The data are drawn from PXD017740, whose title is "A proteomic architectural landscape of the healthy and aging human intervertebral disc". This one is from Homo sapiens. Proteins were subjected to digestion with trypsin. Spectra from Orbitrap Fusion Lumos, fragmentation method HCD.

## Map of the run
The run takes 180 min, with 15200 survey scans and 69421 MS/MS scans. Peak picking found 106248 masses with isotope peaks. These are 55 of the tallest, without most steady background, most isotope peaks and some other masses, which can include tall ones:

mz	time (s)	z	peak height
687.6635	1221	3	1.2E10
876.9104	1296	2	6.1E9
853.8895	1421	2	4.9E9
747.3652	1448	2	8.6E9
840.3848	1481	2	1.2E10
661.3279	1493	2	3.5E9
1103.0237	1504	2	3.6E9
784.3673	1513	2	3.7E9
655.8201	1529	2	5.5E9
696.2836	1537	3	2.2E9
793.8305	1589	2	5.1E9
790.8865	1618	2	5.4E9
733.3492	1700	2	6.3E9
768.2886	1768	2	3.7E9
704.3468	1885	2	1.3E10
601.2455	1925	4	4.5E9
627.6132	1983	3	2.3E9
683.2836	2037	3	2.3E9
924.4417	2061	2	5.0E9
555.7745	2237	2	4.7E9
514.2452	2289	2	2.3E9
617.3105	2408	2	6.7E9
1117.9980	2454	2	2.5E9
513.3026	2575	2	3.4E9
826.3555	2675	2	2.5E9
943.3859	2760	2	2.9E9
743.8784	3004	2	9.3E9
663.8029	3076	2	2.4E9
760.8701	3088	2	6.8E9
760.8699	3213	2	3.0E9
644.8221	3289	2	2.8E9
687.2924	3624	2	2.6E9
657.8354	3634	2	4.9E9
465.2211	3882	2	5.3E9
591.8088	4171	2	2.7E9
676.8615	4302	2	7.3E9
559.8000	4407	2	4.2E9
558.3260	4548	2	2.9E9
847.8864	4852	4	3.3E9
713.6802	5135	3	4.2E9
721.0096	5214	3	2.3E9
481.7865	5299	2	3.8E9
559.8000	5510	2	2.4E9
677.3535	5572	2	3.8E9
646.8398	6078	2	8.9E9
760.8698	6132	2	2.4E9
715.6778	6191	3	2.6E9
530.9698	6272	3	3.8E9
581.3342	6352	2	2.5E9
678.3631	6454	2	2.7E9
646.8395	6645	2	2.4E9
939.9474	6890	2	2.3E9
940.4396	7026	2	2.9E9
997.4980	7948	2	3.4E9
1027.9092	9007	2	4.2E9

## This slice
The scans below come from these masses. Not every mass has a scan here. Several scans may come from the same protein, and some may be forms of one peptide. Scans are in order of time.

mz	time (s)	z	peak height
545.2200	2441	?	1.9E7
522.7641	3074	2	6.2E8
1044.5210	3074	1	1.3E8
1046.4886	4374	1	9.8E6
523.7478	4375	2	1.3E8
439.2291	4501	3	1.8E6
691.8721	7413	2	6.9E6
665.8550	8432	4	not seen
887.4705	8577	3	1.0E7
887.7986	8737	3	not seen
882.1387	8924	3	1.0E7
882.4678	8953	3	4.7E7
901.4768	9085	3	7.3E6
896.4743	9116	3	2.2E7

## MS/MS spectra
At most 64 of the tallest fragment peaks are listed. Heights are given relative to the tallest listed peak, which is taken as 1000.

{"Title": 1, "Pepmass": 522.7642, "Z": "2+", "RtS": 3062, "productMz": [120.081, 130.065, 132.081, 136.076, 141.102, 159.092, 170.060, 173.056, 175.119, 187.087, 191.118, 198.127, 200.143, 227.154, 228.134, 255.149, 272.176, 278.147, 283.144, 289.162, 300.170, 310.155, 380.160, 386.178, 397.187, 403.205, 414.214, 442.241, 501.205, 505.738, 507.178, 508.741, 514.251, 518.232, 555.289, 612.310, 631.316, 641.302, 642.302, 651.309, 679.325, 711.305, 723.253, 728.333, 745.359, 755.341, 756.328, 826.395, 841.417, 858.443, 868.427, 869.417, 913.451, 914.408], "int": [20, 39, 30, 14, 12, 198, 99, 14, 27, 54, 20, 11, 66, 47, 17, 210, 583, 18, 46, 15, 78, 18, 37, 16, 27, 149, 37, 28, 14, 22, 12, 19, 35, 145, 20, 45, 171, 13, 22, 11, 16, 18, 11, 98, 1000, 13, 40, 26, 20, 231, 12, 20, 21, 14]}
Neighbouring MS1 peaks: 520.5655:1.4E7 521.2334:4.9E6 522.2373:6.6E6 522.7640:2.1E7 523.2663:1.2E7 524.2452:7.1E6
Labelled peaks: y1 = 175.12, y2 = 289.16, y3 = 403.21, y4 = 518.23, y5 = 631.32, y6 = 745.36, y7 = 858.44, b2 = 300.17, b3 = 414.21, y3-NH3 = 386.18, y4-NH3 = 501.21, y6-NH3 = 728.33, y7-NH3 = 841.42, b3-NH3 = 397.19, a2 = 272.18, precursor-NH3²⁺ = 514.25, int IN = 228.13, W immonium = 159.09
Ranking:
- WINLDNNR (prob. 99%)
Protein: Prolargin (PRELP, P51888)

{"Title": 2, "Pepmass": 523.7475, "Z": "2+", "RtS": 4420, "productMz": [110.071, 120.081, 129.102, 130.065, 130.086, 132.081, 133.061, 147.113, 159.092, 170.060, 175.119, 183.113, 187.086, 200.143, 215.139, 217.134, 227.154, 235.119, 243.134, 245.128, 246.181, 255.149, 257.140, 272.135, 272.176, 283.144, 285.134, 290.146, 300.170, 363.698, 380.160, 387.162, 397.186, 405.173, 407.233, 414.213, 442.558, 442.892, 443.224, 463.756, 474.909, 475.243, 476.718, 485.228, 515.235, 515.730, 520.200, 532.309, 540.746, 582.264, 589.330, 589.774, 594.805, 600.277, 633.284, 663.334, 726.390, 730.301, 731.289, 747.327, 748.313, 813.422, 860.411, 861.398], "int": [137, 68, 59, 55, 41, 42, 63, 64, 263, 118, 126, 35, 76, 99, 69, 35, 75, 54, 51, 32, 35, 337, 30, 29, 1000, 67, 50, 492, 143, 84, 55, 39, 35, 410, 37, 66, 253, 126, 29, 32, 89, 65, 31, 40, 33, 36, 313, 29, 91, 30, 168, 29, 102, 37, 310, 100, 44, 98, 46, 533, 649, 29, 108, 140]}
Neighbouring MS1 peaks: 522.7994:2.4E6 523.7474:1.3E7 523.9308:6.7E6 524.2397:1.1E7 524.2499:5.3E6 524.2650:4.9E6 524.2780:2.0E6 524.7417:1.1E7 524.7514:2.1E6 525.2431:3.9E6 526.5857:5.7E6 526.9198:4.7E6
Relative to scan 1, the neutral mass is about 1.97 Da heavier. Shared peaks include scan 1's b2, b3 and y1. Shifted by that mass: that scan's y3 to 405.17, y4 to 520.20, y5 to 633.28, y6 to 747.33, y7 to 860.41.
Labelled peaks: y1 = 175.12, y2 = 290.15, y3 = 405.17, y4 = 520.20, y5 = 633.28, y6 = 747.33, y7 = 860.41, b2 = 300.17, b3 = 414.21, y2-H2O = 272.14, y3-H2O = 387.16, y6-NH3 = 730.30, b3-NH3 = 397.19, a2 = 272.18, precursor-NH3²⁺ = 515.24, W immonium = 159.09
Ranking:
- WINLDN[Deamidated]N[Deamidated]R (prob. 99%)
Protein: Prolargin (PRELP, P51888)

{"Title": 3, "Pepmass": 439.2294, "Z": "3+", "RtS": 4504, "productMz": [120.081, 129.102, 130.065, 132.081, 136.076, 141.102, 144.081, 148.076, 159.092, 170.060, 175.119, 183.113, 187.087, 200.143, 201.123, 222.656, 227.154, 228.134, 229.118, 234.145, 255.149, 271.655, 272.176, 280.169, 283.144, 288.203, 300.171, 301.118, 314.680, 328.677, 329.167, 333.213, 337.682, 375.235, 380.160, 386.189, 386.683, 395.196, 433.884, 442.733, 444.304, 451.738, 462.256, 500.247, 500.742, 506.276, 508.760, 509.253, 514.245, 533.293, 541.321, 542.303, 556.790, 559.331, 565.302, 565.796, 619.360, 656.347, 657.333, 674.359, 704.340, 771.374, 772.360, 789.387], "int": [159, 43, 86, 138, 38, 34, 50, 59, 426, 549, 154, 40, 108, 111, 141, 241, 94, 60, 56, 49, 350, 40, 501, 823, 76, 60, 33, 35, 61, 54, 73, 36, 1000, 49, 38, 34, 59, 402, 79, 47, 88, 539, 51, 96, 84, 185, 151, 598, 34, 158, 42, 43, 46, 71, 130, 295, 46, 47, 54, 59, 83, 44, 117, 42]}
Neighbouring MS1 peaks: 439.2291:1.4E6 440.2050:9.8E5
Against scan 2, this peptide measures about 269.19 Da heavier. Recurring here: that scan's b2 and y1. Shifted by that mass: scan 2's y2 to 559.33 (y4 here), y3 to 674.36 (y5 here), y4 to 789.39 (y6 here).
Labelled peaks: y1 = 175.12, y2 = 288.20, y3 = 444.30, y3²⁺ = 222.66, y4 = 559.33, y4²⁺ = 280.17, y5 = 674.36, y5²⁺ = 337.68, y6 = 789.39, y6²⁺ = 395.20, y7²⁺ = 451.74, y8²⁺ = 508.76, y9²⁺ = 565.30, b2 = 300.17, y4-H2O = 541.32, y4-NH3 = 542.30, y4-NH3²⁺ = 271.66, y5-NH3 = 657.33, y5-NH3²⁺ = 329.17, y6-H2O = 771.37, y6-NH3 = 772.36, y6-H2O²⁺ = 386.19, y6-NH3²⁺ = 386.68, y7-H2O²⁺ = 442.73, y8-NH3²⁺ = 500.25, y9-NH3²⁺ = 556.79, a2 = 272.18, int LD-CO = 201.12, int IN = 228.13, int LD = 229.12, W immonium = 159.09
Ranking:
- WINLDN[Deamidated]N[Deamidated]RIR (prob. 99%)
Protein: Prolargin (PRELP, P51888)

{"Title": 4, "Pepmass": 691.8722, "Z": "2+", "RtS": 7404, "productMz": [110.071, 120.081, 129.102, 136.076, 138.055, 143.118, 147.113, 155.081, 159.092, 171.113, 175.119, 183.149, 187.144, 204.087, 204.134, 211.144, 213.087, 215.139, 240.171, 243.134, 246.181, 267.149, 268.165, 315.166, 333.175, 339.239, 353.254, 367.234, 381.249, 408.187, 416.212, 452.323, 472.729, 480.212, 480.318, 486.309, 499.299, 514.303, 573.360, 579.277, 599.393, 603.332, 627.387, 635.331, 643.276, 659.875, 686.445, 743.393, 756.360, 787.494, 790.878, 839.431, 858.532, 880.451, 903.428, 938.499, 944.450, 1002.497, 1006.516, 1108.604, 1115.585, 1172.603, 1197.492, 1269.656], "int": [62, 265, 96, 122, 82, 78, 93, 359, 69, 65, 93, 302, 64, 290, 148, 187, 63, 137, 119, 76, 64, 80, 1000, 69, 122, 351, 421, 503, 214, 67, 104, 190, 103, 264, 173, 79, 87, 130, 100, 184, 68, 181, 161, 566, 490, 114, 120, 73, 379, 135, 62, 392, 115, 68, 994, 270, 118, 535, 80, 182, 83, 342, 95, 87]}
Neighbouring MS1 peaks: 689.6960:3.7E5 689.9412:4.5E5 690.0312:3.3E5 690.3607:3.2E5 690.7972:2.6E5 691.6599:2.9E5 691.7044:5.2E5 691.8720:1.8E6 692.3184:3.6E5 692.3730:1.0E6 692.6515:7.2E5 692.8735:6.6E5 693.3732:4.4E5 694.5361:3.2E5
Labelled peaks: y1 = 147.11, y2 = 333.18, y3 = 480.21, y4 = 643.28, y5 = 756.36, y6 = 903.43, y7 = 1002.50, y8 = 1115.59, y9 = 1172.60, y10 = 1269.66, y10²⁺ = 635.33, b2 = 211.14, b3 = 268.17, b4 = 381.25, b5 = 480.32, b6 = 627.39, y1-H2O = 129.10, y2-H2O = 315.17, y3-CH4SO = 416.21, y4-CH4SO = 579.28, y6-CH4SO = 839.43, y7-CH4SO = 938.50, y9-CH4SO = 1108.60, y10-CH4SO²⁺ = 603.33, a2 = 183.15, a3 = 240.17, a4 = 353.25, a5 = 452.32, a6 = 599.39, precursor-CH4SO²⁺ = 659.88, int GL-CO = 143.12, int PG = 155.08, int GL = 171.11, int PGLV = 367.23, int PGLVF = 514.30, F immonium = 120.08, Y immonium = 136.08
Ranking:
- LPGLVFLYM[Oxidation]E[Carbamidomethyl]K (prob. 70%)
- LPGLVFLYM[Oxidation]EK[Carbamidomethyl] (prob. 5%)
The peaks do not settle the modification site.
Protein: Prolargin (PRELP, P51888), if the peptide is right

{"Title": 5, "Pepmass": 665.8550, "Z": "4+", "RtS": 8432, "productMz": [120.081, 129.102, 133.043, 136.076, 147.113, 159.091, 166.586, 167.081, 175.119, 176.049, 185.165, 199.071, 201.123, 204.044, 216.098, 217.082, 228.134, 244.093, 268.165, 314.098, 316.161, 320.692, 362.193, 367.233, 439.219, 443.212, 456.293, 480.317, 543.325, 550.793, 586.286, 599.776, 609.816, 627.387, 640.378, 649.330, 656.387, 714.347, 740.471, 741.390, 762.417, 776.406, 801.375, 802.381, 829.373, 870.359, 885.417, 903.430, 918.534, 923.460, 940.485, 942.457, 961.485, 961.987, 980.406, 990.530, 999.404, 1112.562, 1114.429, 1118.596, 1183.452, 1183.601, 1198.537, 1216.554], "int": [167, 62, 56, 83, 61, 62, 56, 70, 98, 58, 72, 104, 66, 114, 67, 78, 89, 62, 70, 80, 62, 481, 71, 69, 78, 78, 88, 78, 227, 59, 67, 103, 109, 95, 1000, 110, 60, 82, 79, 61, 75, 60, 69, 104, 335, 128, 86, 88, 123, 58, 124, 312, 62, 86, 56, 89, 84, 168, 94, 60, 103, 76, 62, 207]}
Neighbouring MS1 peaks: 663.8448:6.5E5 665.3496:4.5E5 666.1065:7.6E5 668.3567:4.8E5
Labelled peaks: y1 = 175.12, y4 = 456.29, y5 = 543.33, y6 = 640.38, y6²⁺ = 320.69, b3 = 268.17, b5 = 480.32, b6 = 627.39, b7 = 740.47, b16²⁺ = 961.49, int PGLV = 367.23, F immonium = 120.08, Y immonium = 136.08, b16²⁺ isotope = 961.99
Ranking:
- LPGLVFLYM[Oxidation]EKN[Deamidated]QLEEVPSALPR (prob. 60%)
- LPGLVFLYM[Oxidation]EKNQ[Deamidated]LEEVPSALPR (prob. 25%)
The peaks do not settle the modification site.
Protein: Prolargin (PRELP, P51888)

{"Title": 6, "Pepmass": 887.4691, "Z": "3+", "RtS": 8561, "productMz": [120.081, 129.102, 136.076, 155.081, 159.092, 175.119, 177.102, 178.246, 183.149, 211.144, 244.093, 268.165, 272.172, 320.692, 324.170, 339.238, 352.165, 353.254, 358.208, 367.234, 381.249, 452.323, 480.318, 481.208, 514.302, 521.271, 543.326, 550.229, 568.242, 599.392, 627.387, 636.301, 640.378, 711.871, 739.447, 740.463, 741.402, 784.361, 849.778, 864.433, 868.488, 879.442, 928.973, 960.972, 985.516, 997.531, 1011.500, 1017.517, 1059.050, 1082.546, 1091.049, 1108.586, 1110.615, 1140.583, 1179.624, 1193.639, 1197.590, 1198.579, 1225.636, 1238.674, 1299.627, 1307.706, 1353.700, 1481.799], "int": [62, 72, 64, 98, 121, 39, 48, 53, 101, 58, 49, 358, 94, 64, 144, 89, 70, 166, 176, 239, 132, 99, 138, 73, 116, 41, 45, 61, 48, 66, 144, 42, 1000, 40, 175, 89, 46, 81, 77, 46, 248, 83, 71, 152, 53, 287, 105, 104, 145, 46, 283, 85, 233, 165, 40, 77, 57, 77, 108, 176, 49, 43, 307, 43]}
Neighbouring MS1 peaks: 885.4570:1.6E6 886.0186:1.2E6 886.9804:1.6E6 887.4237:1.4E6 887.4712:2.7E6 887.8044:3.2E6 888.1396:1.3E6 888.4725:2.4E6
Labelled peaks: y1 = 175.12, y2 = 272.17, y5 = 543.33, y6 = 640.38, y6²⁺ = 320.69, y7 = 739.45, y8 = 868.49, y9 = 997.53, y10 = 1110.62, y11 = 1238.67, y12 = 1353.70, y13 = 1481.80, y13²⁺ = 741.40, y15²⁺ = 879.44, y16²⁺ = 960.97, y17²⁺ = 1017.52, y18²⁺ = 1091.05, y19²⁺ = 1140.58, y21²⁺ = 1225.64, y22³⁺ = 849.78, b2 = 211.14, b3 = 268.17, b4 = 381.25, b5 = 480.32, b6 = 627.39, b11 = 1307.71, b12²⁺ = 711.87, y16-CH4SO²⁺ = 928.97, y17-CH4SO²⁺ = 985.52, y18-CH4SO²⁺ = 1059.05, y19-CH4SO²⁺ = 1108.59, y21-CH4SO²⁺ = 1193.64, a2 = 183.15, a4 = 353.25, a5 = 452.32, a6 = 599.39, int PG = 155.08, int N[Deamidated]Q = 244.09, int PGLV = 367.23, int PGLVF = 514.30, int YM[Oxidation]EK = 568.24, F immonium = 120.08, Y immonium = 136.08
Ranking:
- LPGLVFLYM[Oxidation]EKN[Deamidated]QLEEVPSALPR (prob. 98%)
Protein: Prolargin (PRELP, P51888)

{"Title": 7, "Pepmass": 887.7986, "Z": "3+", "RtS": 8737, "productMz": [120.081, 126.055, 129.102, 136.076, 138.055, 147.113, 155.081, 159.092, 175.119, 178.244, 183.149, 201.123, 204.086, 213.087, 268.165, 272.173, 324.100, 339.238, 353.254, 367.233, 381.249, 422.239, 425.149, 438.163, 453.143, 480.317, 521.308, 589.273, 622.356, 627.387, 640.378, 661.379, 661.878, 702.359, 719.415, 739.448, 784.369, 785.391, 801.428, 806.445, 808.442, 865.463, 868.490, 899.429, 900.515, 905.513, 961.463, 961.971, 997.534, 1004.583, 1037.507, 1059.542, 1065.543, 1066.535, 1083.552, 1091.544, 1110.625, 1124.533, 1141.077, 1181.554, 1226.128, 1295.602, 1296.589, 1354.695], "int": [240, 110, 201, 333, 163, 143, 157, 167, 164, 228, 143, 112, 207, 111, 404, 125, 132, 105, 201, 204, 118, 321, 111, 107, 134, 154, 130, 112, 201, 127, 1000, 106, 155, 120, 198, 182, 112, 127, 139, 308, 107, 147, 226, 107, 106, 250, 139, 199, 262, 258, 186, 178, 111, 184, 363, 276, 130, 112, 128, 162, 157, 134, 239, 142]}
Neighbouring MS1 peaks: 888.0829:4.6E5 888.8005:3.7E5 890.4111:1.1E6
Relative to scan 6, this peptide measures about 0.99 Da heavier. Recurring here: that scan's b6, y1, y2, y6, y7, y8, y9 and y10. Moved by the same mass, divided by the ion's charge: that scan's y12 to 1354.70, y16²⁺ to 961.46, y18²⁺ to 1091.54, y19²⁺ to 1141.08, y21²⁺ to 1226.13.
Labelled peaks: y1 = 175.12, y2 = 272.17, y6 = 640.38, y7 = 739.45, y8 = 868.49, y9 = 997.53, y10 = 1110.63, y12 = 1354.70, y16²⁺ = 961.46, y18²⁺ = 1091.54, y19²⁺ = 1141.08, y21²⁺ = 1226.13, b3 = 268.17, b4 = 381.25, b5 = 480.32, b6 = 627.39, b16²⁺ = 961.97, y18-CH4SO²⁺ = 1059.54, a2 = 183.15, a4 = 353.25, int PG = 155.08, int PGLV = 367.23, F immonium = 120.08, Y immonium = 136.08
Ranking:
- LPGLVFLYM[Oxidation]EKN[Deamidated]Q[Deamidated]LEEVPSALPR (prob. 98%)
Protein: Prolargin (PRELP, P51888)

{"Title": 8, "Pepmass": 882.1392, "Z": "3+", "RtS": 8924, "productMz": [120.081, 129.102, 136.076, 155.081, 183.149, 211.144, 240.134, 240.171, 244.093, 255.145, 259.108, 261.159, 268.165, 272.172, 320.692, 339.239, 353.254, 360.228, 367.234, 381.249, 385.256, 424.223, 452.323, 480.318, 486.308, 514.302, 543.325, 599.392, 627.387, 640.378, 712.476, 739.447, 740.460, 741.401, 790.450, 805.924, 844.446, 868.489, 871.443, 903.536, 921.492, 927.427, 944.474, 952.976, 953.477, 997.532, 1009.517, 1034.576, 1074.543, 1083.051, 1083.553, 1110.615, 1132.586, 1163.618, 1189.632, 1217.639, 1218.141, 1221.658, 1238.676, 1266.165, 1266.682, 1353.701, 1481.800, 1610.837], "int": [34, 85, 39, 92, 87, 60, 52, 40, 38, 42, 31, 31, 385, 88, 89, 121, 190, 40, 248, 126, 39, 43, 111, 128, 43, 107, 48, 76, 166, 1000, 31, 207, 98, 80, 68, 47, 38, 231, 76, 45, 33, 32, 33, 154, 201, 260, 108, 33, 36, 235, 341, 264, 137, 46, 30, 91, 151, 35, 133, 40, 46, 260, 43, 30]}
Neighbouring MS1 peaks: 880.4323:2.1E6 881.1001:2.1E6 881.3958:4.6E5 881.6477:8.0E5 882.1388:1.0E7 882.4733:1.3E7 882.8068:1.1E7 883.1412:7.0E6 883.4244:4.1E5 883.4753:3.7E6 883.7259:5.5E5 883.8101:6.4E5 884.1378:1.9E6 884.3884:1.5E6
Compared with scan 6, this peptide measures about 15.99 Da lighter. Recurring here: that scan's y7, y8, y9, y10, y11, y12, y13 and y13²⁺. Shifted by that mass, divided by the ion's charge: that scan's y15²⁺ to 871.44, y16²⁺ to 952.98, y17²⁺ to 1009.52, y18²⁺ to 1083.05, y19²⁺ to 1132.59.
Labelled peaks: y2 = 272.17, y3 = 385.26, y5 = 543.33, y6 = 640.38, y6²⁺ = 320.69, y7 = 739.45, y8 = 868.49, y9 = 997.53, y10 = 1110.62, y11 = 1238.68, y12 = 1353.70, y13 = 1481.80, y13²⁺ = 741.40, y14 = 1610.84, y14²⁺ = 805.92, y15²⁺ = 871.44, y16²⁺ = 952.98, y17²⁺ = 1009.52, y18²⁺ = 1083.05, y19²⁺ = 1132.59, y21²⁺ = 1217.64, y22²⁺ = 1266.17, y22³⁺ = 844.45, b2 = 211.14, b3 = 268.17, b4 = 381.25, b5 = 480.32, b6 = 627.39, b8 = 903.54, b9 = 1034.58, b10 = 1163.62, y2-NH3 = 255.15, y11-NH3 = 1221.66, y18-NH3²⁺ = 1074.54, b16-H2O²⁺ = 944.47, a2 = 183.15, a3 = 240.17, a4 = 353.25, a5 = 452.32, a6 = 599.39, int PG = 155.08, int N[Deamidated]Q = 244.09, int FL = 261.16, int LVF = 360.23, int PGLV = 367.23, int FLY = 424.22, int PGLVF = 514.30, F immonium = 120.08, Y immonium = 136.08, y16²⁺ isotope = 953.48, y18²⁺ isotope = 1083.55, y21²⁺ isotope = 1218.14
Ranking:
- LPGLVFLYMEKN[Deamidated]QLEEVPSALPR (prob. 95%)
Protein: Prolargin (PRELP, P51888)

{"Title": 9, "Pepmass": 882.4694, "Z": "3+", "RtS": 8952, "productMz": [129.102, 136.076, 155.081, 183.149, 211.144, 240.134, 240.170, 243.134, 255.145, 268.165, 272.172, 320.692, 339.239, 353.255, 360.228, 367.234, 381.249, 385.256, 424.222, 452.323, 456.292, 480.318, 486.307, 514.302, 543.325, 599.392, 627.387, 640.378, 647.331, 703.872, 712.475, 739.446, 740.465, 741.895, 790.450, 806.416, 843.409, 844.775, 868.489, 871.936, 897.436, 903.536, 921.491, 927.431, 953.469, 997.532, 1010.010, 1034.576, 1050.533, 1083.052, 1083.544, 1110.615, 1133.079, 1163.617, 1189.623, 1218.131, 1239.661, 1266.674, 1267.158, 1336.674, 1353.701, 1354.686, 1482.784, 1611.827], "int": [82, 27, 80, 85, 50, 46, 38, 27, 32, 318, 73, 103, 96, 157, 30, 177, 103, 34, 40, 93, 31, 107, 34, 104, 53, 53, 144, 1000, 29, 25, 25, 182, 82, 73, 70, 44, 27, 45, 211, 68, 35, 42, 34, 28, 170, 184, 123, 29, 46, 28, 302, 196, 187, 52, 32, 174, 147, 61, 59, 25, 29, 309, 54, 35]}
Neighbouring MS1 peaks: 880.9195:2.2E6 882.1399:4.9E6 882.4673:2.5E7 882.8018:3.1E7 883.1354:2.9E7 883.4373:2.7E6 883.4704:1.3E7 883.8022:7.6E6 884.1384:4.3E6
Relative to scan 8, this peptide measures about 0.99 Da heavier. Shared peaks include that scan's y3, y5, y6, y6²⁺, y7, y8, y9 and y10. Moved by the same mass, divided by the ion's charge: that scan's y11 to 1239.66, y12 to 1354.69, y13 to 1482.78, y13²⁺ to 741.90, y14 to 1611.83.
Labelled peaks: y2 = 272.17, y3 = 385.26, y4 = 456.29, y5 = 543.33, y6 = 640.38, y6²⁺ = 320.69, y7 = 739.45, y8 = 868.49, y9 = 997.53, y10 = 1110.62, y11 = 1239.66, y12 = 1354.69, y13 = 1482.78, y13²⁺ = 741.90, y14 = 1611.83, y14²⁺ = 806.42, y15²⁺ = 871.94, y16²⁺ = 953.47, y17²⁺ = 1010.01, y18²⁺ = 1083.54, y19²⁺ = 1133.08, y20²⁺ = 1189.62, y21²⁺ = 1218.13, y22³⁺ = 844.78, b2 = 211.14, b3 = 268.17, b4 = 381.25, b5 = 480.32, b6 = 627.39, b7 = 740.47, b8 = 903.54, b9 = 1034.58, b10 = 1163.62, b12²⁺ = 703.87, y2-NH3 = 255.15, y12-H2O = 1336.67, a2 = 183.15, a3 = 240.17, a4 = 353.26, a5 = 452.32, a6 = 599.39, a7 = 712.48, int PG = 155.08, int Q[Deamidated]L = 243.13, int LVF = 360.23, int PGLV = 367.23, int FLY = 424.22, int PGLVF = 514.30, Y immonium = 136.08
Ranking:
- LPGLVFLYMEKN[Deamidated]Q[Deamidated]LEEVPSALPR (prob. 99%)
Protein: Prolargin (PRELP, P51888)

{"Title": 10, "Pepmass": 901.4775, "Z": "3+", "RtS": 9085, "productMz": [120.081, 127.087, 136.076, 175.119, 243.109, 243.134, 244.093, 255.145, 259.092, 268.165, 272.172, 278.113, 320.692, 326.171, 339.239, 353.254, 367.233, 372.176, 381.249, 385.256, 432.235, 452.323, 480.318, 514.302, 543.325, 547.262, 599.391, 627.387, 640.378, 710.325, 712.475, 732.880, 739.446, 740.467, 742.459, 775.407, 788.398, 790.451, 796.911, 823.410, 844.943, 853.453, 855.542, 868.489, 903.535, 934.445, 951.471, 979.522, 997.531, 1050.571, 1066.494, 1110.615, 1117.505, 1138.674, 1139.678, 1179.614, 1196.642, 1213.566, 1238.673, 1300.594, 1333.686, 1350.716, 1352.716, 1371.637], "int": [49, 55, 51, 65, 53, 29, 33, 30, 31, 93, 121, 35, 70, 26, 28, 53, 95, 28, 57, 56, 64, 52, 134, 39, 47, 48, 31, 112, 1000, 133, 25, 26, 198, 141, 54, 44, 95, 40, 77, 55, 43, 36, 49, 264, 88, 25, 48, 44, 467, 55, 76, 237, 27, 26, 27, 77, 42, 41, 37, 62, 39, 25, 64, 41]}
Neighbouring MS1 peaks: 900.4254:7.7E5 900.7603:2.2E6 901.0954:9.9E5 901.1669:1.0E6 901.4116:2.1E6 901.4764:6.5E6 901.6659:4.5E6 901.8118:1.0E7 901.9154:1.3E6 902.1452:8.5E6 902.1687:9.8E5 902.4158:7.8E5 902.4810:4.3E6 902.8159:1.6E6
Against scan 7, the neutral mass is about 41.04 Da heavier. The peaks in common include scan 7's b6, y1, y2, y6, y7, y8, y9 and y10.
Labelled peaks: y1 = 175.12, y2 = 272.17, y3 = 385.26, y5 = 543.33, y6 = 640.38, y6²⁺ = 320.69, y7 = 739.45, y8 = 868.49, y9 = 997.53, y10 = 1110.62, y11 = 1238.67, y12 = 1352.72, b3 = 268.17, b4 = 381.25, b5 = 480.32, b6 = 627.39, b7 = 740.47, b8 = 903.54, b9 = 1050.57, b10 = 1179.61, b11 = 1350.72, b12²⁺ = 732.88, b13²⁺ = 796.91, b14²⁺ = 853.45, y2-NH3 = 255.15, y9-H2O = 979.52, b11-NH3 = 1333.69, b13-NH3²⁺ = 788.40, b14-NH3²⁺ = 844.94, a4 = 353.25, a5 = 452.32, a6 = 599.39, a7 = 712.48, int NQ = 243.11, int LE = 243.13, int EE = 259.09, int EVP = 326.17, int PGLV = 367.23, int LEE = 372.18, int PGLVF = 514.30, F immonium = 120.08, Y immonium = 136.08
Ranking:
- LPGLVFLYM[Oxidation]EK[Carbamyl]NQLEEVPSALPR (prob. 90%)
Protein: Prolargin (PRELP, P51888)

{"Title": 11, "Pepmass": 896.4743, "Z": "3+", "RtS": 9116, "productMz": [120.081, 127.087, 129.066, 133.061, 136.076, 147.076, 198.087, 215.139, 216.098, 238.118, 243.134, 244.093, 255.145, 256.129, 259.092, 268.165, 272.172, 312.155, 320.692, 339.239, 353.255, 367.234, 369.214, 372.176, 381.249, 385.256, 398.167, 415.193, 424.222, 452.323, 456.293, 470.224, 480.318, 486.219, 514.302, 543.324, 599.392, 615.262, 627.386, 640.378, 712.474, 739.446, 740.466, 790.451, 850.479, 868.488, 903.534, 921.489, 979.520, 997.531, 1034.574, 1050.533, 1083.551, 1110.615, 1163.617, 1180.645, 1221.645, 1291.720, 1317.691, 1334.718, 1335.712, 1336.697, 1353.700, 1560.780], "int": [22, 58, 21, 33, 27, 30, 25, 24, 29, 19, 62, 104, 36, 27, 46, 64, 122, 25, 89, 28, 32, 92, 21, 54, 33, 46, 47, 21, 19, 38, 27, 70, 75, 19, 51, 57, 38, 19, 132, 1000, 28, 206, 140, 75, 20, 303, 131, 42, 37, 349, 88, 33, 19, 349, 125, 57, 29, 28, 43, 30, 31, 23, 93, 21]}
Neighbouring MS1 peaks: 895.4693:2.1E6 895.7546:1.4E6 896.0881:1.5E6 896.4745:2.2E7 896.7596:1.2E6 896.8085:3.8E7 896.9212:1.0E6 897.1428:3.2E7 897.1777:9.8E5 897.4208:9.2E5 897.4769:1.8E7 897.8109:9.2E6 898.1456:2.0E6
Labelled peaks: no assignments
Ranking: unassigned

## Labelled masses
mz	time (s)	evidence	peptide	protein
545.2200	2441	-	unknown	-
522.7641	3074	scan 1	WINLDNNR	PRELP
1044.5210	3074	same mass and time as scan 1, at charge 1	WINLDNNR	PRELP
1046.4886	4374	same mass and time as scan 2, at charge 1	WINLDN[Deamidated]N[Deamidated]R	PRELP
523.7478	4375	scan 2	WINLDN[Deamidated]N[Deamidated]R	PRELP
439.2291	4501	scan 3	WINLDN[Deamidated]N[Deamidated]RIR	PRELP
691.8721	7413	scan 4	LPGLVFLYM[Oxidation]E[Carbamidomethyl]K (uncertain)	PRELP, if the peptide is right
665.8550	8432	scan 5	LPGLVFLYM[Oxidation]EKN[Deamidated]QLEEVPSALPR (site uncertain)	PRELP
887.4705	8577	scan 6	LPGLVFLYM[Oxidation]EKN[Deamidated]QLEEVPSALPR	PRELP
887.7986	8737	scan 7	LPGLVFLYM[Oxidation]EKN[Deamidated]Q[Deamidated]LEEVPSALPR	PRELP
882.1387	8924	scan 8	LPGLVFLYMEKN[Deamidated]QLEEVPSALPR	PRELP
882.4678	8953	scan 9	LPGLVFLYMEKN[Deamidated]Q[Deamidated]LEEVPSALPR	PRELP
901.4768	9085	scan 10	LPGLVFLYM[Oxidation]EK[Carbamyl]NQLEEVPSALPR	PRELP
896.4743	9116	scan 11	unknown	-

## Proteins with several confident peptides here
- Scans 1, 2, 3, 5, 6, 7, 8, 9 and 10: 3 peptides of Prolargin (PRELP, P51888). These scans cover residues 130-139 and 149-171 of its 382 residues. Scan 4 may belong here too.